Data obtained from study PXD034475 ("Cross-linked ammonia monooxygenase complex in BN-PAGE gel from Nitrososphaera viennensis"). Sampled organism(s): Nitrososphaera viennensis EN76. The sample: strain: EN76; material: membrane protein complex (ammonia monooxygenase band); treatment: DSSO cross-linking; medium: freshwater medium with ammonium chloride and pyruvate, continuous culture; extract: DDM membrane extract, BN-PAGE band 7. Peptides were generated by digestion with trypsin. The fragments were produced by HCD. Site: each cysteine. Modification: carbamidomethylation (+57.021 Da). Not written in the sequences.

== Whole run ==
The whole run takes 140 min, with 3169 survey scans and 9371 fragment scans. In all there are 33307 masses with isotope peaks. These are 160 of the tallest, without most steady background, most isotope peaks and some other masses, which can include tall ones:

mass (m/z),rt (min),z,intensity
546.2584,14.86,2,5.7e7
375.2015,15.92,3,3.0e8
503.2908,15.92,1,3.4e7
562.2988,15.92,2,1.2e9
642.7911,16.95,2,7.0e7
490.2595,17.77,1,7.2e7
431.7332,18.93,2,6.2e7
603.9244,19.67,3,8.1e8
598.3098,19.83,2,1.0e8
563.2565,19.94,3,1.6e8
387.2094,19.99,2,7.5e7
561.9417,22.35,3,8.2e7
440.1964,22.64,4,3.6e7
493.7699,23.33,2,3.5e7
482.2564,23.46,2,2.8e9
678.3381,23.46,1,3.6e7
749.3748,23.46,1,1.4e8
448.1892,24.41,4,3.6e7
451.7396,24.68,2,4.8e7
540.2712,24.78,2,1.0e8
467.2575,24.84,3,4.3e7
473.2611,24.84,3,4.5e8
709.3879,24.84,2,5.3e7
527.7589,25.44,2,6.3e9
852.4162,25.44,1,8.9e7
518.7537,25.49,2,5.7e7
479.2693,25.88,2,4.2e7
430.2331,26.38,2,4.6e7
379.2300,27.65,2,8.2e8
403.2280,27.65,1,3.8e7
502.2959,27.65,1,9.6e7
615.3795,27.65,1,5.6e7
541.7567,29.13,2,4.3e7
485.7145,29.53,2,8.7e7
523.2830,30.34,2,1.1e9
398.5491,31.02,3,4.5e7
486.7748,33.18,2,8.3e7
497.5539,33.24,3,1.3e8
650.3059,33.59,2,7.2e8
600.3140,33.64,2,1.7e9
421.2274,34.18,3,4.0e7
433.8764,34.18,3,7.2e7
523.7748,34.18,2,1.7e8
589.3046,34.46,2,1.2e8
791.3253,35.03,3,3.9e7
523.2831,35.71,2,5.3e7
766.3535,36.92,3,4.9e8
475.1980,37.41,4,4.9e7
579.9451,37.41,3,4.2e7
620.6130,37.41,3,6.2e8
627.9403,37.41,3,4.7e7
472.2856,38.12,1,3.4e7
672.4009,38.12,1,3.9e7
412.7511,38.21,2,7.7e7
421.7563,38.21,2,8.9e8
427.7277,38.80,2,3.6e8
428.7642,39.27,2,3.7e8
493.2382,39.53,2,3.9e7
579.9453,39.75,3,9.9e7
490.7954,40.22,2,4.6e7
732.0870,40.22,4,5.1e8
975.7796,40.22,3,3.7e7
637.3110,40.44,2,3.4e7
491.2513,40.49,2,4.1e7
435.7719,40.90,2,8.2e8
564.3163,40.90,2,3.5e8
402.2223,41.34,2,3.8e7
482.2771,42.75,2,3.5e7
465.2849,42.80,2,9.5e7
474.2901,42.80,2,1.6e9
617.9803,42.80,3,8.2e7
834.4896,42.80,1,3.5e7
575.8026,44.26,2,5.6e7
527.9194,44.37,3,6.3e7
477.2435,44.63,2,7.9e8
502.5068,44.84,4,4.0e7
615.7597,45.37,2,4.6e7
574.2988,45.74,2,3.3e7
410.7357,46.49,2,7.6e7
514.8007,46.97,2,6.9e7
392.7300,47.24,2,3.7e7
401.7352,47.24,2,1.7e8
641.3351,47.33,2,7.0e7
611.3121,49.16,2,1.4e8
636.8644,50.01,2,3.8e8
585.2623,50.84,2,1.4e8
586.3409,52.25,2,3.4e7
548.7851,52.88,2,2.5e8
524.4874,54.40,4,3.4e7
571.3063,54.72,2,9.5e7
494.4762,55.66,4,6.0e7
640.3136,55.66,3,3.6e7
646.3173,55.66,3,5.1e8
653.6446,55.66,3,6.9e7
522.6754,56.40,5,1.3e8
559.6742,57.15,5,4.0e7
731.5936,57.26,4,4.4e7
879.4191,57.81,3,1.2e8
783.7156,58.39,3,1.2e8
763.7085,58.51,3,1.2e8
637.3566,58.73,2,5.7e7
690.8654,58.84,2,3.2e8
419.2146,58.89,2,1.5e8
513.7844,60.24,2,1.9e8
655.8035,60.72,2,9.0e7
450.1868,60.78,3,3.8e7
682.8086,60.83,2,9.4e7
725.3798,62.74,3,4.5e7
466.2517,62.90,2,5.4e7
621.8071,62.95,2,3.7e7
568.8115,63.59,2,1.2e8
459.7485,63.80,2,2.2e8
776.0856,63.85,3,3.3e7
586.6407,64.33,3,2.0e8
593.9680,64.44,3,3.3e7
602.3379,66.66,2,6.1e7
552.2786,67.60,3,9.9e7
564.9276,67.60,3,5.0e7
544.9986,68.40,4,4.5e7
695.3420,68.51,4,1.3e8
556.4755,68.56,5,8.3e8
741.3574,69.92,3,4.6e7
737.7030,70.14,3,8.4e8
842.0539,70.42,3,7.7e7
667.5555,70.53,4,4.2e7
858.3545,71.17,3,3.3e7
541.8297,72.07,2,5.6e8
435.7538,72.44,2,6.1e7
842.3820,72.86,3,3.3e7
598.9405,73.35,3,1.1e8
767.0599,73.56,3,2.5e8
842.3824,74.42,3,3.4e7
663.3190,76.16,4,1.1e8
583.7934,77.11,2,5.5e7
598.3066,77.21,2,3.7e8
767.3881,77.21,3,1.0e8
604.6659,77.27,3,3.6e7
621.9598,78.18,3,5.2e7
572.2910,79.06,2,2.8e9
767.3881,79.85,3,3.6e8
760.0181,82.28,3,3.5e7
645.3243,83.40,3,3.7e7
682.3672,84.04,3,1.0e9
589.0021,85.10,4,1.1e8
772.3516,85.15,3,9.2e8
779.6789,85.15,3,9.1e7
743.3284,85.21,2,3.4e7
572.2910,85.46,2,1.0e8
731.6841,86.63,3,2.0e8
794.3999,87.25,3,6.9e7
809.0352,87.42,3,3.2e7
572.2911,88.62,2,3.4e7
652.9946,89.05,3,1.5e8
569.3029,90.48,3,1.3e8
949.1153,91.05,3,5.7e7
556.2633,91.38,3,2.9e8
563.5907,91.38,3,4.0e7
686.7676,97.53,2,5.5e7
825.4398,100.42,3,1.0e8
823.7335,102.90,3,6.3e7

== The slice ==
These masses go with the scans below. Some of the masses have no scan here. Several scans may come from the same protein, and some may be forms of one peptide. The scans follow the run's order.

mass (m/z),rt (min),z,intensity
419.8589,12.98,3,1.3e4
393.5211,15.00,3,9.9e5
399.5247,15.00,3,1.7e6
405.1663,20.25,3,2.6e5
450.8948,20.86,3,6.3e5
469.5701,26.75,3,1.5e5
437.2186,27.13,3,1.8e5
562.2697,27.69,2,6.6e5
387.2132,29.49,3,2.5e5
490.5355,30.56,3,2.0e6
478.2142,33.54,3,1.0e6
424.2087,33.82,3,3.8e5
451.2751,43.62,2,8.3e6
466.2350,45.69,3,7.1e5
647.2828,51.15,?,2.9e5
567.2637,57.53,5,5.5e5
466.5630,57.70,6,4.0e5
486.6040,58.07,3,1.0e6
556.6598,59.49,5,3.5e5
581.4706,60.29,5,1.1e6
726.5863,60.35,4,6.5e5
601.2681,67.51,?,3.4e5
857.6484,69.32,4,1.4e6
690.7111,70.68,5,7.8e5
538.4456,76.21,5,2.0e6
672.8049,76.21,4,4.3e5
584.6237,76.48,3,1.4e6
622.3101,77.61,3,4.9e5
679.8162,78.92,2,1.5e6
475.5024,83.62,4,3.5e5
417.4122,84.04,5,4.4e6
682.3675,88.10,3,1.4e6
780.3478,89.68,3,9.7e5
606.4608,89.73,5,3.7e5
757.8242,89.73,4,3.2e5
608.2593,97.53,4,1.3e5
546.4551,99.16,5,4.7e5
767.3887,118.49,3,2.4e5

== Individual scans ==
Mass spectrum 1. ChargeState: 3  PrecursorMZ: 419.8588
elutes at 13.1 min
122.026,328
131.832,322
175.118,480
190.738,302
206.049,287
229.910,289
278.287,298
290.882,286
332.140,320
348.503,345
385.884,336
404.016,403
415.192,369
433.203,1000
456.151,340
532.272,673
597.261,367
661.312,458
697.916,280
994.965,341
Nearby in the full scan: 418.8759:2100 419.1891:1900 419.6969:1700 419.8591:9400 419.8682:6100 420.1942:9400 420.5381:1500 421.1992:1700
Hits:
  HTETQEVEER (highly likely)
From: Uncharacterized protein (NVIE_004960, A0A060HM89)
Ions assigned:
m/z 175.118: y1
m/z 415.192: y3-H2O
m/z 433.203: y3
m/z 532.272: y4
m/z 597.261: b5
m/z 661.312: y5

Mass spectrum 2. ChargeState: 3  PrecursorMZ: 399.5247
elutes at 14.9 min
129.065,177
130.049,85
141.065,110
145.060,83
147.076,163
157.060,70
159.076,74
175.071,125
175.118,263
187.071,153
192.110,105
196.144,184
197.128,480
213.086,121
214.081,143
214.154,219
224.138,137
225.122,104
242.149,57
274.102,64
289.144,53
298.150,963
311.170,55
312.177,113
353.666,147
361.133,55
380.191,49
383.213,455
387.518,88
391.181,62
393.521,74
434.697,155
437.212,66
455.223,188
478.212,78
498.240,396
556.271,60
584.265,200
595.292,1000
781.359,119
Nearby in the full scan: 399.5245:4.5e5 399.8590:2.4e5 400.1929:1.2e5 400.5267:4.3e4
Hits:
  QLSSGEPDAHR (almost certain)
From: Uncharacterized protein (NVIE_024640, A0A060HML0)
Ions assigned:
m/z 145.060: int. SG
m/z 147.076: int. SS-CO
m/z 157.060: int. SS-H2O
m/z 159.076: int. GE-CO
m/z 175.071: int. SS
m/z 175.118: y1
m/z 187.071: int. GE
m/z 192.110: y3++
m/z 213.086: int. PD
m/z 214.154: a2
m/z 224.138: b2-H2O
m/z 225.122: b2-NH3
m/z 242.149: b2
m/z 274.102: int. SGE
m/z 289.144: y5-H2O++
m/z 298.150: y5++
m/z 311.170: b3-H2O
m/z 312.177: y2
m/z 353.666: y6-H2O++
m/z 361.133: int. SSGE
m/z 383.213: y3
m/z 391.181: y7++
m/z 393.521: precursor-H2O+++
m/z 434.697: y8++
m/z 455.223: b5-H2O
m/z 478.212: y9++
m/z 498.240: y4
m/z 584.265: b6-H2O
m/z 595.292: y5
m/z 781.359: y7

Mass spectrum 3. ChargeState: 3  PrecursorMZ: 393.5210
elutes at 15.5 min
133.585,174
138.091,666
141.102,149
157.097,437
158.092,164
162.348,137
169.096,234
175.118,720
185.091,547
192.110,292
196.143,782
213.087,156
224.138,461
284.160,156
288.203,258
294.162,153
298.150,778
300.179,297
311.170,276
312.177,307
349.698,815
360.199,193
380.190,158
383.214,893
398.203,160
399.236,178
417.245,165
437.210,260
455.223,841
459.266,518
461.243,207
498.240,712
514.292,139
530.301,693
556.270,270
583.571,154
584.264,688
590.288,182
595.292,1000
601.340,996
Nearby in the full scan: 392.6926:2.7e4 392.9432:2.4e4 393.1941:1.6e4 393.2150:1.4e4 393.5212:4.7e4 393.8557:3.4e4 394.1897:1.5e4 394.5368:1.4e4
Hits:
  QLSS[Dehydrated]GEPDAHR (about even)
  QLS[Dehydrated]SGEPDAHR (less likely)
  QLSSGE[Dehydrated]PDAHR (less likely)
From: Uncharacterized protein (NVIE_024640, A0A060HML0)
Ions assigned, taking the likeliest candidate:
m/z 158.092: y1-NH3
m/z 175.118: y1
m/z 185.091: int. PD-CO
m/z 192.110: y3++
m/z 213.087: int. PD
m/z 224.138: b2-H2O
m/z 298.150: y5++
m/z 311.170: b3-H2O
m/z 312.177: y2
m/z 380.190: b4-H2O
m/z 383.214: y3
m/z 398.203: b4
m/z 437.210: b5-H2O
m/z 455.223: b5
m/z 498.240: y4
m/z 556.270: a6
m/z 584.264: b6
m/z 595.292: y5

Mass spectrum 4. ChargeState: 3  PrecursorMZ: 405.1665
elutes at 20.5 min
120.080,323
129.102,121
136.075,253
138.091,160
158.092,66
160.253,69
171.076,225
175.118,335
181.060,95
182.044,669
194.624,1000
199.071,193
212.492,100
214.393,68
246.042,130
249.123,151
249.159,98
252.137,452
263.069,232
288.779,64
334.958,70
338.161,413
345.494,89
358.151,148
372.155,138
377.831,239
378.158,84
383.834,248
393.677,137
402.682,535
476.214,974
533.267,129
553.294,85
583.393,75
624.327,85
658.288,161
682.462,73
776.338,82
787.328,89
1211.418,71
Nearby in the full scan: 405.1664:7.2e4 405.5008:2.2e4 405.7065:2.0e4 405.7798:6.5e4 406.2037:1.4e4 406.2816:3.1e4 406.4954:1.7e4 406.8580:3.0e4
Hits:
  DM[Oxidation]FEGDDGRR (almost certain)
From: Putative sensor protein (NVIE_001930, A0A060HLB0)
Ions assigned:
m/z 120.080: imm F
m/z 158.092: y1-NH3
m/z 175.118: y1
m/z 194.624: y3++
m/z 199.071: b2-CH4SO
m/z 252.137: y4++
m/z 263.069: b2
m/z 338.161: y6++
m/z 383.834: precursor-CH4SO+++
m/z 393.677: y7-H2O++
m/z 402.682: y7++
m/z 476.214: y8++
m/z 658.288: y6-NH3
m/z 787.328: y7-NH3

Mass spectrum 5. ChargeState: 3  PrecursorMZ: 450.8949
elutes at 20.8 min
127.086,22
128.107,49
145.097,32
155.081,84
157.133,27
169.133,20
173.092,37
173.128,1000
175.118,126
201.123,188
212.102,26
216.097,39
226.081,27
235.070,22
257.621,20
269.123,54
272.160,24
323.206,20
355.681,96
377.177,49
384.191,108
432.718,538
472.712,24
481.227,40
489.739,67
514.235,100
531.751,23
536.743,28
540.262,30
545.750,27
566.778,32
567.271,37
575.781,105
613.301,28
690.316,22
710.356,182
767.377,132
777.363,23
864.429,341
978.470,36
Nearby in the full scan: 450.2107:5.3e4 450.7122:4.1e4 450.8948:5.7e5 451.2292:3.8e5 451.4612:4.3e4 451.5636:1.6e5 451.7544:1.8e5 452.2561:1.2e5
Hits:
  SIATNPGPVHSDR (almost certain)
From: Glucose/ribitol dehydrogenase family protein (sdr-1, A0A060HH82)
Ions assigned:
m/z 127.086: int. PG-CO
m/z 145.097: int. AT-CO
m/z 155.081: int. PG
m/z 173.092: int. AT
m/z 173.128: a2
m/z 175.118: y1
m/z 201.123: b2
m/z 212.102: int. NP
m/z 216.097: int. TN
m/z 257.621: y4++
m/z 269.123: int. NPG
m/z 272.160: b3
m/z 355.681: y6++
m/z 377.177: y3
m/z 384.191: y7++
m/z 432.718: y8++
m/z 481.227: y9-NH3++
m/z 489.739: y9++
m/z 514.235: y4
m/z 531.751: y10-NH3++
m/z 540.262: y10++
m/z 566.778: y11-H2O++
m/z 567.271: b6-NH3
m/z 575.781: y11++
m/z 613.301: y5
m/z 710.356: y6
m/z 767.377: y7
m/z 864.429: y8
m/z 978.470: y9

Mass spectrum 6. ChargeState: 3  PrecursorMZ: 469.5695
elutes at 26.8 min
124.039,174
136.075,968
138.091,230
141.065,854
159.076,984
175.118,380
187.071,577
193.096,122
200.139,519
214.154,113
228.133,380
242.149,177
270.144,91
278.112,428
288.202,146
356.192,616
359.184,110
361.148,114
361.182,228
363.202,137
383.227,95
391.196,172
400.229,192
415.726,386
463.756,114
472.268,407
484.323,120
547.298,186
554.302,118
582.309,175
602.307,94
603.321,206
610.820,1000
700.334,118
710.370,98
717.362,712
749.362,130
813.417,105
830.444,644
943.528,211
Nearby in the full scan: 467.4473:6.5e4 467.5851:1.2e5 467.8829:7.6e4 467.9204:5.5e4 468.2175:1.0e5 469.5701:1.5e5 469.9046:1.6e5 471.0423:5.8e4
Hits:
  GEGGYLINNKGER (almost certain)
From: succinate dehydrogenase (sdhA, A0A060HMQ1)
Ions assigned:
m/z 136.075: imm Y
m/z 159.076: a2
m/z 175.118: y1
m/z 187.071: b2
m/z 200.139: int. IN-CO
m/z 228.133: int. IN
m/z 278.112: int. GGY
m/z 359.184: y6++
m/z 361.182: y3
m/z 391.196: int. GGYL
m/z 415.726: y7++
m/z 463.756: y8-NH3++
m/z 472.268: y8++
m/z 582.309: y10++
m/z 602.307: y11-NH3++
m/z 603.321: y5
m/z 610.820: y11++
m/z 700.334: y6-NH3
m/z 717.362: y6
m/z 813.417: y7-NH3
m/z 830.444: y7
m/z 943.528: y8

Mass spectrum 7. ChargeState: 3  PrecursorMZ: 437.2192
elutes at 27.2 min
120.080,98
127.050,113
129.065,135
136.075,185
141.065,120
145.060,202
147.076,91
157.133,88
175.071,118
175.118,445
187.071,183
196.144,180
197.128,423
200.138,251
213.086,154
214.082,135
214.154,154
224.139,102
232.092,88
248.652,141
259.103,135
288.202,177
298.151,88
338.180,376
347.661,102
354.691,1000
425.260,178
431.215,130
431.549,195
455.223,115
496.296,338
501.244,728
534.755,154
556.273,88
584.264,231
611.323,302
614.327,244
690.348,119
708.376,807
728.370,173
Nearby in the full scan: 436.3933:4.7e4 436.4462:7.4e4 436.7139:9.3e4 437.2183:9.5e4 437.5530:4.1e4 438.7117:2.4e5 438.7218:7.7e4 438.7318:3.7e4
Against scan 2, the neutral mass is about 113.08 Da heavier. Shifted by that mass, divided by the ion's charge: scan 2's y1 to 288.202 (y2 here), y2 to 425.260 (y3 here), y3 to 496.296 (y4 here), y3++ to 248.652 (y4++ here), y4 to 611.323 (y5 here).
Hits:
  QLSSGEPDAHRL (almost certain)
From: Uncharacterized protein (NVIE_024640, A0A060HML0)
Ions assigned:
m/z 127.050: int. SG-H2O
m/z 145.060: int. SG
m/z 147.076: int. SS-CO
m/z 175.071: int. SS
m/z 187.071: int. GE
m/z 213.086: int. PD
m/z 214.082: int. SSG-H2O
m/z 214.154: a2
m/z 224.139: b2-H2O
m/z 232.092: int. SSG
m/z 248.652: y4++
m/z 288.202: y2
m/z 354.691: y6++
m/z 425.260: y3
m/z 431.215: precursor-H2O+++
m/z 431.549: precursor-H2O+++ iso1
m/z 455.223: b5-H2O
m/z 496.296: y4
m/z 534.755: y10++
m/z 584.264: b6-H2O
m/z 611.323: y5
m/z 708.376: y6

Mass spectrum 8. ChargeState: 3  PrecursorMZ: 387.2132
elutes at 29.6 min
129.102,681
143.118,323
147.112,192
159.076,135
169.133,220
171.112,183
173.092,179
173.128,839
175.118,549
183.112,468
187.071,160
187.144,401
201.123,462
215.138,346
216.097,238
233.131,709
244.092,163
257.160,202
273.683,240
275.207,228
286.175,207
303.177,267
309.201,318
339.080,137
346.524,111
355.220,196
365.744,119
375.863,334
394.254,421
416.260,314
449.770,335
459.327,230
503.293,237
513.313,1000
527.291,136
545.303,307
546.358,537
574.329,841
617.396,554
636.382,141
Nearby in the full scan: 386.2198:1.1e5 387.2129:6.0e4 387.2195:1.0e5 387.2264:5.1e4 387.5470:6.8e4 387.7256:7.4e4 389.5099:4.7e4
Hits:
  NEEGLASALKK (almost certain)
From: succinate dehydrogenase (sdhA, A0A060HMQ1)
Ions assigned:
m/z 129.102: y1-H2O
m/z 147.112: y1
m/z 216.097: a2
m/z 244.092: b2
m/z 273.683: y5++
m/z 275.207: y2
m/z 309.201: y6++
m/z 365.744: y7++
m/z 394.254: y8++
m/z 449.770: y9-H2O++
m/z 459.327: y4
m/z 546.358: y5
m/z 617.396: y6

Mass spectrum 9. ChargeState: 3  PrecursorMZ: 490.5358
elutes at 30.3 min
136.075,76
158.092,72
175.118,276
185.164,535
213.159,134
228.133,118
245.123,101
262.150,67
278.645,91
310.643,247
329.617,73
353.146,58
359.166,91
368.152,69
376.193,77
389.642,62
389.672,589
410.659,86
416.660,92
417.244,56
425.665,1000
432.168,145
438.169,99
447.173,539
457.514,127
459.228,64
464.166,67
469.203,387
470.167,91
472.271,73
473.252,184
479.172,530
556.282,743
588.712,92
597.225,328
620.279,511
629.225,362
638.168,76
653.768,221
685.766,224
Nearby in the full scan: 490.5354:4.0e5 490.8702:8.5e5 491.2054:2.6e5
Hits:
  VLNADPSDPM[Oxidation]NSR with a calcium ion in place of two protons (+37.947 Da); the site is not settled (more likely than not)
  VLNADPSDP[Oxidation]MNSR, carrying a calcium ion in place of two protons (+37.947 Da) at an undetermined site (less likely)
From: Uncharacterized protein (NVIE_1457, A0A060HQ44)
Ions assigned, taking the likeliest candidate:
m/z 158.092: y1-NH3
m/z 175.118: y1
m/z 185.164: a2
m/z 213.159: b2
m/z 245.123: y2-NH3
m/z 262.150: y2
m/z 278.645: y5-CH4SO++
m/z 310.643: y5++
m/z 359.166: y3-NH3
m/z 376.193: y3
m/z 457.514: y12+++
m/z 459.228: y4-CH4SO
m/z 469.203: precursor-CH4SO+++
m/z 556.282: y5-CH4SO
m/z 597.225: y11-CH4SO++
m/z 620.279: y5
m/z 629.225: y11++
m/z 653.768: y12-CH4SO++
m/z 685.766: y12++

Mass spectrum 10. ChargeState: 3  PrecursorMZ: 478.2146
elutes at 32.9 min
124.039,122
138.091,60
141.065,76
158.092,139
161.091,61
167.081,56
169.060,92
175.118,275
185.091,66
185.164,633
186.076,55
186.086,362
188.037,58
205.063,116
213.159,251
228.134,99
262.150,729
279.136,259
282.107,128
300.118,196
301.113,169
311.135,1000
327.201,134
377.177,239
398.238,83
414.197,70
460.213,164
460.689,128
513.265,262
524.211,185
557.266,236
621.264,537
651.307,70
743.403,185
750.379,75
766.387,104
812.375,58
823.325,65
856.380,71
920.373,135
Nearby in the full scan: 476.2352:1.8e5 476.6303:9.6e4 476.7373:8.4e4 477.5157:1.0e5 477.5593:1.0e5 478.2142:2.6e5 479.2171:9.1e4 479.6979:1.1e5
Hits:
  VLNADPSDPM[Oxidation]N[Deamidated]SR (almost certain)
From: Uncharacterized protein (NVIE_1457, A0A060HQ44)
Ions assigned:
m/z 158.092: y1-NH3
m/z 167.081: int. PS-H2O
m/z 175.118: y1
m/z 185.091: int. PS
m/z 185.164: a2
m/z 186.086: int. NA
m/z 213.159: b2
m/z 228.134: int. LN
m/z 262.150: y2
m/z 279.136: y5-CH4SO++
m/z 282.107: int. DPS-H2O
m/z 300.118: int. DPS
m/z 301.113: int. NAD
m/z 311.135: y5++
m/z 327.201: b3
m/z 377.177: y3
m/z 398.238: b4
m/z 414.197: int. LNAD
m/z 460.213: y4-CH4SO
m/z 460.689: y8++
m/z 513.265: b5
m/z 524.211: y4
m/z 557.266: y5-CH4SO
m/z 621.264: y5
m/z 812.375: b8
m/z 823.325: y7
m/z 856.380: y8-CH4SO
m/z 920.373: y8

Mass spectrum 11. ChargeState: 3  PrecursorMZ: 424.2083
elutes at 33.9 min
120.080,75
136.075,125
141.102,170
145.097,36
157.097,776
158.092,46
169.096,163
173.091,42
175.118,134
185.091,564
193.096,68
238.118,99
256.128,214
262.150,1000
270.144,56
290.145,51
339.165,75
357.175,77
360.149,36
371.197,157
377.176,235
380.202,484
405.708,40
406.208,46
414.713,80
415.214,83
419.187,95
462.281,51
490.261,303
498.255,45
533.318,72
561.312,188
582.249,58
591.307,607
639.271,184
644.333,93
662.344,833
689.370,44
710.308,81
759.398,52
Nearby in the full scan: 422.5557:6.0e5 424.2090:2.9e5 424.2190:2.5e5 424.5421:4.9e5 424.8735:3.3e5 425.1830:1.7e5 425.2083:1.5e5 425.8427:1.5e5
Hits:
  RVSFAAGYEDR (highly likely)
From: Exo-alpha-sialidase (NVIE_022460, A0A060HTT7)
Ions assigned:
m/z 120.080: b2-NH3++
m/z 136.075: imm Y
m/z 158.092: y1-NH3
m/z 175.118: y1
m/z 290.145: y2
m/z 419.187: y3
m/z 533.318: a5
m/z 561.312: b5
m/z 582.249: y4
m/z 639.271: y5
m/z 689.370: b7
m/z 710.308: y6

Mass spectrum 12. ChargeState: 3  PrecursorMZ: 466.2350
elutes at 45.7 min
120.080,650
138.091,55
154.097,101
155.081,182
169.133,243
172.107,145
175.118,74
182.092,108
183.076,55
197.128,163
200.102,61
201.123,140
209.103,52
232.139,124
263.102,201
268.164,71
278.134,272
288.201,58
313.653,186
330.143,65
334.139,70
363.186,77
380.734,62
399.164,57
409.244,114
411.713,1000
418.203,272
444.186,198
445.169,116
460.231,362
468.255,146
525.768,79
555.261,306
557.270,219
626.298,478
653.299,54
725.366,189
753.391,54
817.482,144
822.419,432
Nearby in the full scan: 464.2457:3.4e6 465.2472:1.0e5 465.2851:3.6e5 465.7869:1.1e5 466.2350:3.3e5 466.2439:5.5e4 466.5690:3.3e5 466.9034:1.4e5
Hits:
  QAFDIPVAHGEGR (almost certain)
From: Phosphoribosylformylglycinamidine synthase subunit PurQ (purQ, A0A060HGZ6)
Ions assigned:
m/z 120.080: imm F
m/z 169.133: int. PV-CO
m/z 172.107: a2
m/z 175.118: y1
m/z 182.092: b2-H2O
m/z 183.076: b2-NH3
m/z 197.128: int. PV
m/z 200.102: b2
m/z 209.103: int. AH
m/z 232.139: y2
m/z 263.102: int. FD
m/z 268.164: int. PVA
m/z 278.134: y5++
m/z 313.653: y6++
m/z 330.143: b3-NH3
m/z 334.139: int. AFD
m/z 363.186: y7++
m/z 411.713: y8++
m/z 418.203: y4
m/z 444.186: b4-H2O
m/z 445.169: b4-NH3
m/z 460.231: precursor-H2O+++
m/z 468.255: y9++
m/z 525.768: y10++
m/z 555.261: y5
m/z 557.270: b5-H2O
m/z 626.298: y6
m/z 725.366: y7
m/z 753.391: b7-H2O
m/z 822.419: y8

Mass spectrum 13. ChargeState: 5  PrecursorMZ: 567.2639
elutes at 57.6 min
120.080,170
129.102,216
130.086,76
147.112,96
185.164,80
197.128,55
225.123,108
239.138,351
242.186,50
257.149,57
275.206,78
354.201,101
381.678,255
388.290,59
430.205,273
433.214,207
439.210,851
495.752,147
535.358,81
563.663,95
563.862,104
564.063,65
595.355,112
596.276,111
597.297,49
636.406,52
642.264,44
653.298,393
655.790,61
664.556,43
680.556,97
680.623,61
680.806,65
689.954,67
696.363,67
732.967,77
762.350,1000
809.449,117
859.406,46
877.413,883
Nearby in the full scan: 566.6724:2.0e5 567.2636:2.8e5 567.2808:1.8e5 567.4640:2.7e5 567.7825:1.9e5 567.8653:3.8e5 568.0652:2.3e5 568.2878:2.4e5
Hits:
  LVRPEVDVM[Oxidation]CTAFHDNEETFLKK plus a calcium ion in place of two protons (+37.947 Da), site not determined (less likely)
From: Albumin (ALB, P02768, Homo sapiens), a common contaminant, if the peptide is right
Ions assigned:
m/z 120.080: imm F
m/z 129.102: y1-H2O
m/z 130.086: y1-NH3
m/z 147.112: y1
m/z 185.164: a2
m/z 275.206: y2
m/z 388.290: y3
m/z 535.358: y4
m/z 563.663: precursor-H2O^5
m/z 563.862: precursor-NH3^5
m/z 564.063: precursor-NH3^5 iso1
m/z 595.355: b5
m/z 636.406: y5
m/z 642.264: y15+++
m/z 689.954: b17+++
m/z 732.967: b18+++
m/z 809.449: b7

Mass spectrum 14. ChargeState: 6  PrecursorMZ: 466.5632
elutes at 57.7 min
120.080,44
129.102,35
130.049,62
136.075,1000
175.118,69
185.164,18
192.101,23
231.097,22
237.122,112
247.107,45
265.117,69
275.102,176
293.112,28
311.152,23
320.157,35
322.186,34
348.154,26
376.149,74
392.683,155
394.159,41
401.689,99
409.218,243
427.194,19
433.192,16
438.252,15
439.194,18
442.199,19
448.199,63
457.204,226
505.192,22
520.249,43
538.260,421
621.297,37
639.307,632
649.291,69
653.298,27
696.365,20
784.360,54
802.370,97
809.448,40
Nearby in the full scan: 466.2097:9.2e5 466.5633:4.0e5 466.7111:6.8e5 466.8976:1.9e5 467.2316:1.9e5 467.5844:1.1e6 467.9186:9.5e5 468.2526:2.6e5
Hits:
  LVRPEVDVM[Oxidation]CTAFHDNEETFLKK (about even)
From: Albumin (ALB, P02768, Homo sapiens), a common contaminant, if the peptide is right
Ions assigned:
m/z 120.080: imm F
m/z 129.102: y1-H2O
m/z 185.164: a2
m/z 809.448: b7

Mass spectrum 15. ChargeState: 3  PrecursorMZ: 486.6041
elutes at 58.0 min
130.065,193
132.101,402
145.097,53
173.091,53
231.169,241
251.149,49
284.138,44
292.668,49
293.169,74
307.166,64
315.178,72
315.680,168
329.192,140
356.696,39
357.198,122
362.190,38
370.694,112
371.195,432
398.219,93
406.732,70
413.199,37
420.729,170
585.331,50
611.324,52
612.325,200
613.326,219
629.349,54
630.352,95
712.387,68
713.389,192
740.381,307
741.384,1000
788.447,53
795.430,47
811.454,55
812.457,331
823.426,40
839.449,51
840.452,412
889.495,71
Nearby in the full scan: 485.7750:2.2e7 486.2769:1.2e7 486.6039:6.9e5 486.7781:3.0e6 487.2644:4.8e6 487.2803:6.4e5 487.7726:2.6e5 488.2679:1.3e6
Hits:
  AAGATPVTGLEQTLK isolated at M+1 (about even)
From: Uncharacterized protein (NVIE_1457, A0A060HQ44), if the peptide is right
Ions assigned:
m/z 585.331: y11-NH3++
m/z 629.349: y12++
m/z 788.447: y7
m/z 839.449: b10
m/z 840.452: b10 iso1
m/z 889.495: y8

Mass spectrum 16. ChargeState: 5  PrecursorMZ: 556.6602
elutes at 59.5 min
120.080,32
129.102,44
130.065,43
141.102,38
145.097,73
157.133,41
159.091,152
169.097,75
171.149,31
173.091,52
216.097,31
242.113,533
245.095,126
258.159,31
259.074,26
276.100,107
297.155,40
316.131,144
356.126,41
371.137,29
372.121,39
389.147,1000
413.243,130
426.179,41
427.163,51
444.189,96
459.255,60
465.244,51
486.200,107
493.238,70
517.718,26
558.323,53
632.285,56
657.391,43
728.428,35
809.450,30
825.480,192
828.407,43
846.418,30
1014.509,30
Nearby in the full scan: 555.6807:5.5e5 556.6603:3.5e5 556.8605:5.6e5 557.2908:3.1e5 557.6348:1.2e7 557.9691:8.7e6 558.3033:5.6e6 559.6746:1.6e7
Hits: no reliable match
Part of the spectrum fits: TASGSIDITPAVVGPGTK, charge 3, m/z 557.63; its peaks: b2 173.091, y5 459.255, y6 558.323, b7 632.285, y7 657.391, y8 728.428, y9 825.480, b9 846.418, b11 1014.509

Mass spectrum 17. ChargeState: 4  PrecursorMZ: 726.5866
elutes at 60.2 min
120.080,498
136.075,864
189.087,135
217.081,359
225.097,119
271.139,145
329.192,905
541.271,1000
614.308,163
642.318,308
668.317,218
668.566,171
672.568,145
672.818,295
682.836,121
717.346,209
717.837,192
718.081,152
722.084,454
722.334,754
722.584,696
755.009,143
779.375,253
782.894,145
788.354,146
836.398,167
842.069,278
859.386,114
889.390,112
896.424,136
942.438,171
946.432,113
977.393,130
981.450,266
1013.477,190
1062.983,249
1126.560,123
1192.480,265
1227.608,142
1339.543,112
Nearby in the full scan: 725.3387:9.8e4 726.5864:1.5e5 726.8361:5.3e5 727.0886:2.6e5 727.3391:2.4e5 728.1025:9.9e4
Hits:
  TDYPNRDDTNFLSHTLAYHTPDGPR (almost certain)
From: succinate dehydrogenase (sdhA, A0A060HMQ1)
Ions assigned:
m/z 120.080: imm F
m/z 136.075: imm Y
m/z 189.087: a2
m/z 217.081: b2
m/z 225.097: int. SH
m/z 271.139: y5++
m/z 329.192: y3
m/z 541.271: y5
m/z 614.308: y11++
m/z 642.318: y6
m/z 672.568: y23++++
m/z 672.818: y23++++ iso1
m/z 682.836: y12++
m/z 717.346: y13-H2O++
m/z 717.837: y13-NH3++
m/z 722.084: precursor-H2O++++
m/z 722.334: precursor-NH3++++
m/z 722.584: precursor-NH3++++ iso1
m/z 779.375: y7
m/z 782.894: y14++
m/z 788.354: b20+++
m/z 842.069: y22+++
m/z 889.390: b15++
m/z 896.424: y23+++
m/z 942.438: y8
m/z 977.393: b8
m/z 981.450: b17++
m/z 1013.477: y9
m/z 1062.983: b18++
m/z 1126.560: y10
m/z 1192.480: b10
m/z 1227.608: y11
m/z 1339.543: b11

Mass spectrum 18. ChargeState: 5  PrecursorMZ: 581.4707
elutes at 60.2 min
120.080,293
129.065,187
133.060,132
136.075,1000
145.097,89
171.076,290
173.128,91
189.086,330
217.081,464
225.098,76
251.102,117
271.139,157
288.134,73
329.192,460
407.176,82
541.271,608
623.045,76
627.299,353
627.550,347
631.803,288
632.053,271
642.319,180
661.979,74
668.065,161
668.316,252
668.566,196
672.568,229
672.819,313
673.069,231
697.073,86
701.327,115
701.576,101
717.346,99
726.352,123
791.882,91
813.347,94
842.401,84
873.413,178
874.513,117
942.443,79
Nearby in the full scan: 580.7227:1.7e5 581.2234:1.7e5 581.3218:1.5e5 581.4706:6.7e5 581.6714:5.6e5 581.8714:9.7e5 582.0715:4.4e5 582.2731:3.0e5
The same neutral mass as scan 17, in a different charge state and at about the same time. The peaks in common include scan 17's b2, y3, y5, y5++, y6 and y8.
Hits:
  TDYPNRDDTNFLSHTLAYHTPDGPR (highly likely)
From: succinate dehydrogenase (sdhA, A0A060HMQ1)
Ions assigned:
m/z 120.080: imm F
m/z 136.075: imm Y
m/z 189.086: a2
m/z 217.081: b2
m/z 225.098: int. SH
m/z 271.139: y5++
m/z 329.192: y3
m/z 541.271: y5
m/z 642.319: y6
m/z 717.346: y13-H2O++
m/z 726.352: y13++
m/z 942.443: y8

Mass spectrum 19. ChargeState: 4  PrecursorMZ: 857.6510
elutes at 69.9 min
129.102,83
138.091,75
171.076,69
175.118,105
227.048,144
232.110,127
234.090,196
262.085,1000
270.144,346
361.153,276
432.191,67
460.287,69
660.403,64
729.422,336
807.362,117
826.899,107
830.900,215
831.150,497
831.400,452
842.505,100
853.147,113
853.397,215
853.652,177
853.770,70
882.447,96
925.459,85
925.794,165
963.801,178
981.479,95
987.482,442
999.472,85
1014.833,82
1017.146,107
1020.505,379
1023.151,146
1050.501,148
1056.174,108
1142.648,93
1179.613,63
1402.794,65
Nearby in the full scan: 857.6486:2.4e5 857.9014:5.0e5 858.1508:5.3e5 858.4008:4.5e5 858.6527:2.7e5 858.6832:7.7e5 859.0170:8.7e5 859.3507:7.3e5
Hits:
  TCVADESAENCDKSLH[Oxidation]TLFGDKLCTVATLR (less likely)
From: Albumin (ALB, P02768, Homo sapiens), a common contaminant, if the peptide is right
Ions assigned:
m/z 175.118: y1
m/z 234.090: a2
m/z 262.085: b2
m/z 361.153: b3
m/z 432.191: b4
m/z 460.287: y4
m/z 660.403: y6
m/z 853.147: precursor-H2O++++
m/z 853.397: precursor-NH3++++
m/z 853.652: precursor-NH3++++ iso1
m/z 999.472: y26+++
m/z 1023.151: y27+++
m/z 1056.174: y28+++

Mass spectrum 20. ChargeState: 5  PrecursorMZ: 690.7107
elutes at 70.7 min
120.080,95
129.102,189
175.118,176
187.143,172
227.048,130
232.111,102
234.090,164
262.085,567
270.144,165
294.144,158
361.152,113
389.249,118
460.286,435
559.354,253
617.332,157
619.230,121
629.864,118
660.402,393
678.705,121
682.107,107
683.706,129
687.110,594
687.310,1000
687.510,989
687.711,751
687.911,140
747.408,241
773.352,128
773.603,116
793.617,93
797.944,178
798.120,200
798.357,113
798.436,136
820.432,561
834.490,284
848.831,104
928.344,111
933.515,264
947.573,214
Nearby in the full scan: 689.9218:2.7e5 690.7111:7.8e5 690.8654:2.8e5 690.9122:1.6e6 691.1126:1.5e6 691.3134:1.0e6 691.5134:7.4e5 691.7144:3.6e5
Hits:
  TCVADESAENCDKSLHTLFGDKLCTVATLR + a calcium ion in place of two protons (+37.947 Da) (site open) (about even)
From: Albumin (ALB, P02768, Homo sapiens), a common contaminant, if the peptide is right
Ions assigned:
m/z 120.080: imm F
m/z 175.118: y1
m/z 234.090: a2
m/z 262.085: b2
m/z 361.152: b3
m/z 389.249: y3
m/z 460.286: y4
m/z 559.354: y5
m/z 617.332: y11++
m/z 619.230: b16+++
m/z 660.402: y6
m/z 687.110: precursor-H2O^5
m/z 687.310: precursor-NH3^5
m/z 687.510: precursor-NH3^5 iso1
m/z 687.711: precursor-NH3^5 iso2
m/z 687.911: precursor-NH3^5 iso3
m/z 747.408: y13++
m/z 820.432: y7
m/z 928.344: b16++
m/z 933.515: y8

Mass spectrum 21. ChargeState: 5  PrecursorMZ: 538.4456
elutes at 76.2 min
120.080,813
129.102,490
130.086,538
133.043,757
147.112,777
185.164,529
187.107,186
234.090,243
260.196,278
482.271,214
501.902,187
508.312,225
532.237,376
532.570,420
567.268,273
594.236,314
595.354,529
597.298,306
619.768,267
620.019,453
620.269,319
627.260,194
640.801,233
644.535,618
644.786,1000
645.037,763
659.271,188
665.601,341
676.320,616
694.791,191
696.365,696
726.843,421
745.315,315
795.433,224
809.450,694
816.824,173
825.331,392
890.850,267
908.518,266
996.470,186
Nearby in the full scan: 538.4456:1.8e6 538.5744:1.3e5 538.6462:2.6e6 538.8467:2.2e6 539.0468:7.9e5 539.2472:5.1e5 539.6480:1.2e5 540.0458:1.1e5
Hits:
  LVRPEVDVMCTAFHDNEETFLK with a calcium ion in place of two protons (+37.947 Da); the site is not settled (highly likely)
From: Albumin (ALB, P02768, Homo sapiens), a common contaminant
Ions assigned:
m/z 120.080: imm F
m/z 129.102: y1-H2O
m/z 130.086: y1-NH3
m/z 133.043: imm C(cam)
m/z 147.112: y1
m/z 185.164: a2
m/z 260.196: y2
m/z 482.271: int. VRPE
m/z 508.312: y4
m/z 594.236: y14+++
m/z 595.354: b5
m/z 627.260: y15+++
m/z 659.271: y10++
m/z 665.601: y16+++
m/z 694.791: y11++
m/z 745.315: y12++
m/z 809.450: b7
m/z 816.824: y13-NH3++
m/z 825.331: y13++
m/z 890.850: y14++
m/z 908.518: b8

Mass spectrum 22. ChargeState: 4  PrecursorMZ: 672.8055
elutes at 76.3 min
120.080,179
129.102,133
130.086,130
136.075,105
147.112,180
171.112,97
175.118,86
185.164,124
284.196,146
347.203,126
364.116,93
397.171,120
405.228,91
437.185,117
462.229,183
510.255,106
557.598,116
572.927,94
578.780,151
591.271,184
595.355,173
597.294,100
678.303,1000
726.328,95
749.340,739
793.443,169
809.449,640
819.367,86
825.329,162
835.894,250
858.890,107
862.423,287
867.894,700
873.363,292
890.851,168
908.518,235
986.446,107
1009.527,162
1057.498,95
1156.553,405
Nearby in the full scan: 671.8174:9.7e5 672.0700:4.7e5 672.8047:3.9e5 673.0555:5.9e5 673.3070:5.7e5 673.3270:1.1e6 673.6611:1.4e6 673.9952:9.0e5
Hits:
  LVRPEVDVMCTAFHDNEETFLK with a calcium ion in place of two protons (+37.947 Da) (unlocalised) (about even)
From: Albumin (ALB, P02768, Homo sapiens), a common contaminant, if the peptide is right
Ions assigned:
m/z 120.080: imm F
m/z 129.102: y1-H2O
m/z 130.086: y1-NH3
m/z 147.112: y1
m/z 185.164: a2
m/z 405.228: b7++
m/z 595.355: b5
m/z 809.449: b7
m/z 825.329: y13++
m/z 890.851: y14++
m/z 908.518: b8

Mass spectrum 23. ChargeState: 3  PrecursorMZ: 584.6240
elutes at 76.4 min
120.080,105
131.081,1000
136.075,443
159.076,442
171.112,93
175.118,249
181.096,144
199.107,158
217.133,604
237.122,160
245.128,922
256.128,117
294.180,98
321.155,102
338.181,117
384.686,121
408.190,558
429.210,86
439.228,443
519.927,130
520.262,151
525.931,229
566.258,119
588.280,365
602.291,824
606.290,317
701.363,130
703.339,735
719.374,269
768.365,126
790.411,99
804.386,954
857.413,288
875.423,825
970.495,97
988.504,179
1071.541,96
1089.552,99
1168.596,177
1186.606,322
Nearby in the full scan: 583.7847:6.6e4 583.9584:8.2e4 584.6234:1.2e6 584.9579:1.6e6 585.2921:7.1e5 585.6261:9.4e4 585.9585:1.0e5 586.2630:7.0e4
Hits:
  SAPFYPTIATTYTYR (almost certain)
From: Uncharacterized protein (NVIE_1457, A0A060HQ44)
Ions assigned:
m/z 120.080: imm F
m/z 131.081: a2
m/z 136.075: imm Y
m/z 159.076: b2
m/z 171.112: int. PT-CO
m/z 175.118: y1
m/z 181.096: int. PT-H2O
m/z 199.107: int. PT
m/z 217.133: int. PF-CO
m/z 245.128: int. PF
m/z 256.128: b3
m/z 321.155: y2-NH3
m/z 338.181: y2
m/z 408.190: int. PFY
m/z 429.210: y7-H2O++
m/z 439.228: y3
m/z 566.258: b5
m/z 602.291: y4
m/z 606.290: int. PFYPT
m/z 703.339: y5
m/z 719.374: int. PFYPTI
m/z 804.386: y6
m/z 857.413: y7-H2O
m/z 875.423: y7
m/z 970.495: y8-H2O
m/z 988.504: y8
m/z 1071.541: y9-H2O
m/z 1089.552: y9
m/z 1168.596: y10-H2O
m/z 1186.606: y10

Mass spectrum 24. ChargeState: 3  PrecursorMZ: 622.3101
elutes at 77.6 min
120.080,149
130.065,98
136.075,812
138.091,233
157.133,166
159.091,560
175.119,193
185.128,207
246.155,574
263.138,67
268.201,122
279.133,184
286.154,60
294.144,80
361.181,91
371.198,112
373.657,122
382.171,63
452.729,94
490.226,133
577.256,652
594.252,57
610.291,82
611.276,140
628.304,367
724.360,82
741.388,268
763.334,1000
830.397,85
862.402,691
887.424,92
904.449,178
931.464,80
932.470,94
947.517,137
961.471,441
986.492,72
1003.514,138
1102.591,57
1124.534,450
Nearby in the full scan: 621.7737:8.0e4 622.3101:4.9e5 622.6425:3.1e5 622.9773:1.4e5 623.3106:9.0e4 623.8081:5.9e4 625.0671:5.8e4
Hits:
  IAASGNNIYVVWSEDAR (almost certain)
From: Exo-alpha-sialidase (NVIE_022460, A0A060HTT7)
Ions assigned:
m/z 136.075: imm Y
m/z 157.133: a2
m/z 159.091: imm W
m/z 175.119: y1
m/z 185.128: b2
m/z 246.155: y2
m/z 263.138: int. YV
m/z 286.154: int. VW
m/z 361.181: y3
m/z 373.657: y6-NH3++
m/z 382.171: y6++
m/z 490.226: y4
m/z 577.256: y5
m/z 610.291: b7-H2O
m/z 611.276: b7-NH3
m/z 628.304: b7
m/z 724.360: b8-NH3
m/z 741.388: b8
m/z 763.334: y6
m/z 862.402: y7
m/z 887.424: b9-NH3
m/z 904.449: b9
m/z 961.471: y8
m/z 986.492: b10-NH3
m/z 1003.514: b10
m/z 1102.591: b11
m/z 1124.534: y9

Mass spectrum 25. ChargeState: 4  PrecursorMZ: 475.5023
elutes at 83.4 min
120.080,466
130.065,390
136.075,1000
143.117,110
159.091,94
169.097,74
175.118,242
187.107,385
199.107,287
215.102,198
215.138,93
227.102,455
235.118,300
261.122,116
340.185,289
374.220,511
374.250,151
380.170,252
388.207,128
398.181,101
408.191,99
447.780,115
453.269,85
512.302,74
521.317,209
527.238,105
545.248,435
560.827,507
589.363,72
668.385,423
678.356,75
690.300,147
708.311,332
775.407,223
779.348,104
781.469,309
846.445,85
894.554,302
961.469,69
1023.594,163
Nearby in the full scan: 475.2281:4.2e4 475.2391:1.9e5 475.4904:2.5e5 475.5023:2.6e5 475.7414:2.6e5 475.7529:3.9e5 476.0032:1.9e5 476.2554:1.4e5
Hits:
  HPYFYAPELLFFAKR (almost certain)
From: Albumin (ALB, P02768, Homo sapiens), a common contaminant
Ions assigned:
m/z 120.080: imm F
m/z 136.075: imm Y
m/z 169.097: int. AP
m/z 175.118: y1
m/z 199.107: int. PE-CO
m/z 227.102: int. PE
m/z 235.118: b2
m/z 261.122: int. PY
m/z 340.185: int. PEL
m/z 374.220: y9+++
m/z 374.250: y3
m/z 380.170: b3-H2O
m/z 398.181: b3
m/z 408.191: int. PYF
m/z 447.780: y7++
m/z 453.269: int. PELL
m/z 512.302: y8++
m/z 521.317: y4
m/z 527.238: b4-H2O
m/z 545.248: b4
m/z 560.827: y9++
m/z 668.385: y5
m/z 690.300: b5-H2O
m/z 708.311: b5
m/z 779.348: b6
m/z 781.469: y6
m/z 894.554: y7
m/z 1023.594: y8

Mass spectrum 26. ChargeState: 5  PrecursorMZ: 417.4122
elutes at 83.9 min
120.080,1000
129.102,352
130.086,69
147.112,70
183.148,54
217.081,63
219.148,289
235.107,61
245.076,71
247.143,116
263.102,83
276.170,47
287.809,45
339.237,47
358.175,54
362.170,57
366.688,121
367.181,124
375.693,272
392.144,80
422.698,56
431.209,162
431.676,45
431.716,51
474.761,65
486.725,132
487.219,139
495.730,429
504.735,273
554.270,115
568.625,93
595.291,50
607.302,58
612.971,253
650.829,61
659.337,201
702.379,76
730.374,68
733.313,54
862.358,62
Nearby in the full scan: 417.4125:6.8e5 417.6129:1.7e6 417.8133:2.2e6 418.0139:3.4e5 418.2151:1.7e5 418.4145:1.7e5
Hits:
  VFDEFKPLVEEPQNLIK with a calcium ion in place of two protons (+37.947 Da); the site is not settled (about even)
From: Albumin (ALB, P02768, Homo sapiens), a common contaminant, if the peptide is right
Ions assigned:
m/z 120.080: imm F
m/z 129.102: y1-H2O
m/z 130.086: y1-NH3
m/z 147.112: y1
m/z 217.081: int. DE-CO
m/z 219.148: a2
m/z 235.107: int. FD-CO
m/z 245.076: int. DE
m/z 247.143: b2
m/z 263.102: int. FD
m/z 276.170: int. FK
m/z 339.237: int. KPL
m/z 362.170: b3
m/z 392.144: int. FDE
m/z 495.730: y8-H2O++
m/z 504.735: y8++
m/z 554.270: y9++
m/z 612.971: y15+++
m/z 650.829: y11-NH3++
m/z 659.337: y11++

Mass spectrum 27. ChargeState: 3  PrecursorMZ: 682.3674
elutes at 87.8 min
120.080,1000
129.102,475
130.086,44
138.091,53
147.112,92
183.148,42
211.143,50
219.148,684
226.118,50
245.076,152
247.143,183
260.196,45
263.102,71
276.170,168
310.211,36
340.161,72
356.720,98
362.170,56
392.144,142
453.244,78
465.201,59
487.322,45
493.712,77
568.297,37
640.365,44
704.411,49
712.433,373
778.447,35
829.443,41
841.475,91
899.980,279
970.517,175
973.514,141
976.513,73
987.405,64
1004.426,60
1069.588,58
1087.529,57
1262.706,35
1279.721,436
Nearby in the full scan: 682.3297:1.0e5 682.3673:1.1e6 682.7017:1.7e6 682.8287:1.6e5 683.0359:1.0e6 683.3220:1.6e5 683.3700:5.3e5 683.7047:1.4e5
Hits:
  VFDEFKPLVEEPQNLIK (almost certain)
From: Albumin (ALB, P02768, Homo sapiens), a common contaminant
Ions assigned:
m/z 120.080: imm F
m/z 129.102: y1-H2O
m/z 130.086: y1-NH3
m/z 147.112: y1
m/z 183.148: int. PL-CO
m/z 211.143: int. PL
m/z 219.148: a2
m/z 226.118: int. PQ
m/z 245.076: int. DE
m/z 247.143: b2
m/z 260.196: y2
m/z 263.102: int. FD
m/z 276.170: int. FK
m/z 310.211: int. PLV
m/z 340.161: int. PQN
m/z 356.720: y6++
m/z 362.170: b3
m/z 392.144: int. FDE
m/z 453.244: int. PQNL
m/z 487.322: y4
m/z 568.297: int. PLVEE
m/z 640.365: y11++
m/z 704.411: y12++
m/z 712.433: y6
m/z 841.475: y7
m/z 899.980: y15++
m/z 970.517: y8
m/z 973.514: y16++
m/z 976.513: b8
m/z 1069.588: y9
m/z 1262.706: y11-NH3
m/z 1279.721: y11

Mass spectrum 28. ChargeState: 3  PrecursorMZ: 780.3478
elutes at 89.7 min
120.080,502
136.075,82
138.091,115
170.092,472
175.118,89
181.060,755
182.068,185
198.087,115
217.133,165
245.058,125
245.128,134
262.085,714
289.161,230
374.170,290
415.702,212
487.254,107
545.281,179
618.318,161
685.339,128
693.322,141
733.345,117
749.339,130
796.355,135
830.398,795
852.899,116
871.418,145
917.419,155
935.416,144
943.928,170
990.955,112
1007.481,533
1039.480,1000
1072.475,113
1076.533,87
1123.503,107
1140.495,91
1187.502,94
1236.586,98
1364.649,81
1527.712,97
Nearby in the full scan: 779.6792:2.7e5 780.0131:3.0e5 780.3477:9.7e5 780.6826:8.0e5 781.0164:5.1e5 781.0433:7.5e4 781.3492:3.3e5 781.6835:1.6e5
Hits:
  NM[Oxidation]PFEIYQLDHWGM[Oxidation]PWSR (almost certain)
From: succinate dehydrogenase (sdhA, A0A060HMQ1)
Ions assigned:
m/z 120.080: imm F
m/z 136.075: imm Y
m/z 175.118: y1
m/z 198.087: b2-CH4SO
m/z 217.133: int. PF-CO
m/z 245.058: b2-NH3
m/z 245.128: int. PF
m/z 262.085: b2
m/z 374.170: int. PFE
m/z 487.254: int. PFEI
m/z 545.281: y4
m/z 685.339: y6-CH4SO
m/z 693.322: y16+++
m/z 749.339: y6
m/z 796.355: y12++
m/z 852.899: y13++
m/z 871.418: y7-CH4SO
m/z 917.419: y14++
m/z 935.416: y7
m/z 990.955: y15++
m/z 1007.481: y16-CH4SO++
m/z 1039.480: y16++
m/z 1072.475: y8
m/z 1123.503: y9-CH4SO
m/z 1187.502: y9
m/z 1236.586: y10-CH4SO
m/z 1364.649: y11-CH4SO
m/z 1527.712: y12-CH4SO

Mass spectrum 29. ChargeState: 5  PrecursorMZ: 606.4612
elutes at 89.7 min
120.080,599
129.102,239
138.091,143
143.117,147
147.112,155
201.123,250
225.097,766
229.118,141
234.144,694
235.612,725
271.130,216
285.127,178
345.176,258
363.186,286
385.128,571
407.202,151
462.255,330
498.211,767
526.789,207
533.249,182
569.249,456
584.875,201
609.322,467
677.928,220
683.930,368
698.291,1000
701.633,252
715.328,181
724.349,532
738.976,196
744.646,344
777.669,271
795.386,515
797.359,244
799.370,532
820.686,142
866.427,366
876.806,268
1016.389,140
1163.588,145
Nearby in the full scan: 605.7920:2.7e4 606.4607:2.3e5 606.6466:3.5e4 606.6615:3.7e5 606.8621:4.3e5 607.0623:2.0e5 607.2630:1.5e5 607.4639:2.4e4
Hits:
  SHCIAEVENDEM[Oxidation]PADLPSLAADFVESK with a calcium ion in place of two protons (+37.947 Da) (unlocalised) (highly likely)
From: Albumin (ALB, P02768, Homo sapiens), a common contaminant
Ions assigned:
m/z 120.080: imm F
m/z 129.102: y1-H2O
m/z 147.112: y1
m/z 201.123: int. SL
m/z 225.097: b2
m/z 229.118: int. EV
m/z 234.144: y2
m/z 285.127: b5++
m/z 345.176: y3-H2O
m/z 363.186: y3
m/z 385.128: b3
m/z 462.255: y4
m/z 498.211: b4
m/z 569.249: b5
m/z 609.322: y5
m/z 698.291: b6
m/z 715.328: y13++
m/z 724.349: y6
m/z 795.386: y7
m/z 797.359: b7
m/z 799.370: y15++
m/z 866.427: y8
m/z 876.806: b15++
m/z 1016.389: b18-H2O++
m/z 1163.588: y11

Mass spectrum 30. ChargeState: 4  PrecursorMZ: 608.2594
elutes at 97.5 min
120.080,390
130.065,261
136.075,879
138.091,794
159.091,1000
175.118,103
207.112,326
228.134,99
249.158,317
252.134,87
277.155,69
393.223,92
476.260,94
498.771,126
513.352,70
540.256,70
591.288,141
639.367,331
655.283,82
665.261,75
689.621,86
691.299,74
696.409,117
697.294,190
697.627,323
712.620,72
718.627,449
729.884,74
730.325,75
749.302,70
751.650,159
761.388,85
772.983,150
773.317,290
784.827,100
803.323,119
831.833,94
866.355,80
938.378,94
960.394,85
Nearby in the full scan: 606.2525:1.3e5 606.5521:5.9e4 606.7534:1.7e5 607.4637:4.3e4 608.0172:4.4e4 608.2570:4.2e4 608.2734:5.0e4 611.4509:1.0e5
Hits:
  IYSFSTYAFSSTPDGIDM[Oxidation]AFR with a calcium ion in place of two protons (+37.947 Da); the site is not settled (about even)
From: succinate dehydrogenase (sdhA, A0A060HMQ1), if the peptide is right
Ions assigned:
m/z 120.080: imm F
m/z 136.075: imm Y
m/z 175.118: y1
m/z 249.158: a2
m/z 277.155: b2
m/z 393.223: y3
m/z 476.260: y4-CH4SO
m/z 540.256: y4
m/z 591.288: y5-CH4SO
m/z 655.283: y5
m/z 749.302: y13++
m/z 761.388: y7-CH4SO
m/z 784.827: y14++
m/z 866.355: y15++
m/z 960.394: y17++

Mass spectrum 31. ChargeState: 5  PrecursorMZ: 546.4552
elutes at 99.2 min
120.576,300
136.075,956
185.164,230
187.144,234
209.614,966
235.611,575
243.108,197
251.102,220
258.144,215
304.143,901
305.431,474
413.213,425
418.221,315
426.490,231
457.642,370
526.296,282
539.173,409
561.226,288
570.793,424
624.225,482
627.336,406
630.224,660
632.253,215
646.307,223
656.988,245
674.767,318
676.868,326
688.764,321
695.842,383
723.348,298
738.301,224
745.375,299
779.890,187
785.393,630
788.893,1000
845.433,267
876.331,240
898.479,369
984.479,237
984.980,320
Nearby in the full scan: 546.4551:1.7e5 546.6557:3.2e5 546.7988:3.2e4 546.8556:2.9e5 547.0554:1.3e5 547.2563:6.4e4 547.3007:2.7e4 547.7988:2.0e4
Hits: not identified

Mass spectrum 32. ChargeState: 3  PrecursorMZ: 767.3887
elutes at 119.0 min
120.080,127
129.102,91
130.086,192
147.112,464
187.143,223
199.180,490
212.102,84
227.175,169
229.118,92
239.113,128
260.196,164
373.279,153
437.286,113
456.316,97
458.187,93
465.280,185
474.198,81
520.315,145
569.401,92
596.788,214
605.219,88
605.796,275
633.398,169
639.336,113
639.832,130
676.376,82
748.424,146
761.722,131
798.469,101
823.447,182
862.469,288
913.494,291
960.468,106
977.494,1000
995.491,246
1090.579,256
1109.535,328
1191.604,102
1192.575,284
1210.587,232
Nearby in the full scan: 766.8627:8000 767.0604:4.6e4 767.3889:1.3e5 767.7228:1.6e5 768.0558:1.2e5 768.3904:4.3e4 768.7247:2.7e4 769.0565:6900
Hits: none found
Part of the spectrum fits: IITHPNFNGNTLDNDIM[Oxidation]LIK, charge 3, m/z 767.06; its peaks: y1 147.112, b2 227.175, y2 260.196, y3 373.279, b4 465.280, y4 520.315, y5 633.398, b6 676.376, y6 748.424, b7 823.447, y7 862.469, y8 977.494, y9 1090.579

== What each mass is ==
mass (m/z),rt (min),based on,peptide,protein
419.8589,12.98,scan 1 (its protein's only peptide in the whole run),HTETQEVEER,Uncharacterized protein (A0A060HM89) (rests on one peptide)
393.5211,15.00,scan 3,QLSS[Dehydrated]GEPDAHR (site uncertain),Uncharacterized protein (A0A060HML0)
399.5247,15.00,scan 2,QLSSGEPDAHR,Uncharacterized protein (A0A060HML0)
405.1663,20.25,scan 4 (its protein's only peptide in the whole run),DM[Oxidation]FEGDDGRR,Putative sensor protein (A0A060HLB0) (rests on one peptide)
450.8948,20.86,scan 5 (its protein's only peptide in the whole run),SIATNPGPVHSDR,sdr-1 (rests on one peptide)
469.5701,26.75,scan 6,GEGGYLINNKGER,sdhA
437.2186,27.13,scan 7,QLSSGEPDAHRL,Uncharacterized protein (A0A060HML0)
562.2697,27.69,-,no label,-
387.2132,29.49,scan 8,NEEGLASALKK,sdhA
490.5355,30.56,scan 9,VLNADPSDPM[Oxidation]NSR with a calcium ion in place of two protons (+37.947 Da); the site is not settled (site uncertain),Uncharacterized protein (A0A060HQ44)
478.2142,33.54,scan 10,VLNADPSDPM[Oxidation]N[Deamidated]SR,Uncharacterized protein (A0A060HQ44)
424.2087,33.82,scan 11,RVSFAAGYEDR,Exo-alpha-sialidase (A0A060HTT7)
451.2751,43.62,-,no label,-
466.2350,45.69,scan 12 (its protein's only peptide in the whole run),QAFDIPVAHGEGR,purQ (rests on one peptide)
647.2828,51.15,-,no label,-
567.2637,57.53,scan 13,LVRPEVDVM[Oxidation]CTAFHDNEETFLKK with a calcium ion in place of two protons (+37.947 Da); the site is not settled (only a guess),"ALB of Homo sapiens, a contaminant, if the peptide is right"
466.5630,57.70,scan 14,LVRPEVDVM[Oxidation]CTAFHDNEETFLKK (uncertain),"ALB of Homo sapiens, a contaminant, if the peptide is right"
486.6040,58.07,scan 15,AAGATPVTGLEQTLK isolated at M+1 (uncertain),"Uncharacterized protein (A0A060HQ44), if the peptide is right"
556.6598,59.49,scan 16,no label,-
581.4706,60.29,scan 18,TDYPNRDDTNFLSHTLAYHTPDGPR,sdhA
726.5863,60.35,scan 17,TDYPNRDDTNFLSHTLAYHTPDGPR,sdhA
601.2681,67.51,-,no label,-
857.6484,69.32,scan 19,TCVADESAENCDKSLH[Oxidation]TLFGDKLCTVATLR (only a guess),"ALB of Homo sapiens, a contaminant, if the peptide is right"
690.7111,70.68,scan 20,"TCVADESAENCDKSLHTLFGDKLCTVATLR and a calcium ion in place of two protons (+37.947 Da), position not fixed by the fragments (only a guess)","ALB of Homo sapiens, a contaminant, if the peptide is right"
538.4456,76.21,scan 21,LVRPEVDVMCTAFHDNEETFLK with a calcium ion in place of two protons (+37.947 Da) (unlocalised),"ALB of Homo sapiens, a contaminant"
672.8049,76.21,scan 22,LVRPEVDVMCTAFHDNEETFLK with a calcium ion in place of two protons (+37.947 Da) (unlocalised) (only a guess),"ALB of Homo sapiens, a contaminant, if the peptide is right"
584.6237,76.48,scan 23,SAPFYPTIATTYTYR,Uncharacterized protein (A0A060HQ44)
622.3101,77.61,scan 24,IAASGNNIYVVWSEDAR,Exo-alpha-sialidase (A0A060HTT7)
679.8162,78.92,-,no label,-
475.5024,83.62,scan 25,HPYFYAPELLFFAKR,"ALB of Homo sapiens, a contaminant"
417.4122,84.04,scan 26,VFDEFKPLVEEPQNLIK with a calcium ion in place of two protons (+37.947 Da); the site is not settled (only a guess),"ALB of Homo sapiens, a contaminant, if the peptide is right"
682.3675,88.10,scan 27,VFDEFKPLVEEPQNLIK,"ALB of Homo sapiens, a contaminant"
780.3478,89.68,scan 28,NM[Oxidation]PFEIYQLDHWGM[Oxidation]PWSR,sdhA
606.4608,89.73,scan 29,"SHCIAEVENDEM[Oxidation]PADLPSLAADFVESK and a calcium ion in place of two protons (+37.947 Da), position not fixed by the fragments","ALB of Homo sapiens, a contaminant"
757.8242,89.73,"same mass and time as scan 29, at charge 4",SHCIAEVENDEM[Oxidation]PADLPSLAADFVESK with a calcium ion in place of two protons (+37.947 Da) (unlocalised),"ALB of Homo sapiens, a contaminant"
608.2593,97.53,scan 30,IYSFSTYAFSSTPDGIDM[Oxidation]AFR + a calcium ion in place of two protons (+37.947 Da) (site open) (only a guess),"sdhA, if the peptide is right"
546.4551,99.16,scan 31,no label,-
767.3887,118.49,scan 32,no label,-

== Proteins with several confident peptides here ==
- Scans 2, 3 and 7: 2 peptides of Uncharacterized protein (NVIE_024640, A0A060HML0). These scans cover residues 60-71 of its 80 residues.
- Scans 6, 8, 17, 18 and 28: 4 peptides of succinate dehydrogenase (sdhA, A0A060HMQ1). These scans cover residues 92-109, 252-264, 462-472 and 528-552 of its 570 residues. Scan 30 may belong here too.
- Scans 9, 10 and 23: 2 peptides of Uncharacterized protein (NVIE_1457, A0A060HQ44). These scans cover residues 62-74 and 114-128 of its 251 residues. Scan 15 may belong here too.
- Scans 11 and 24: 2 peptides of Exo-alpha-sialidase (NVIE_022460, A0A060HTT7). These scans cover residues 208-224 and 410-420 of its 530 residues.
- Scans 21, 25, 27 and 29: 4 peptides of Albumin (ALB, P02768, Homo sapiens), a common contaminant. These scans cover residues 139-160, 170-184, 311-337 and 397-413 of its 609 residues. Scans 13, 14, 19, 20, 22 and 26 may belong here too.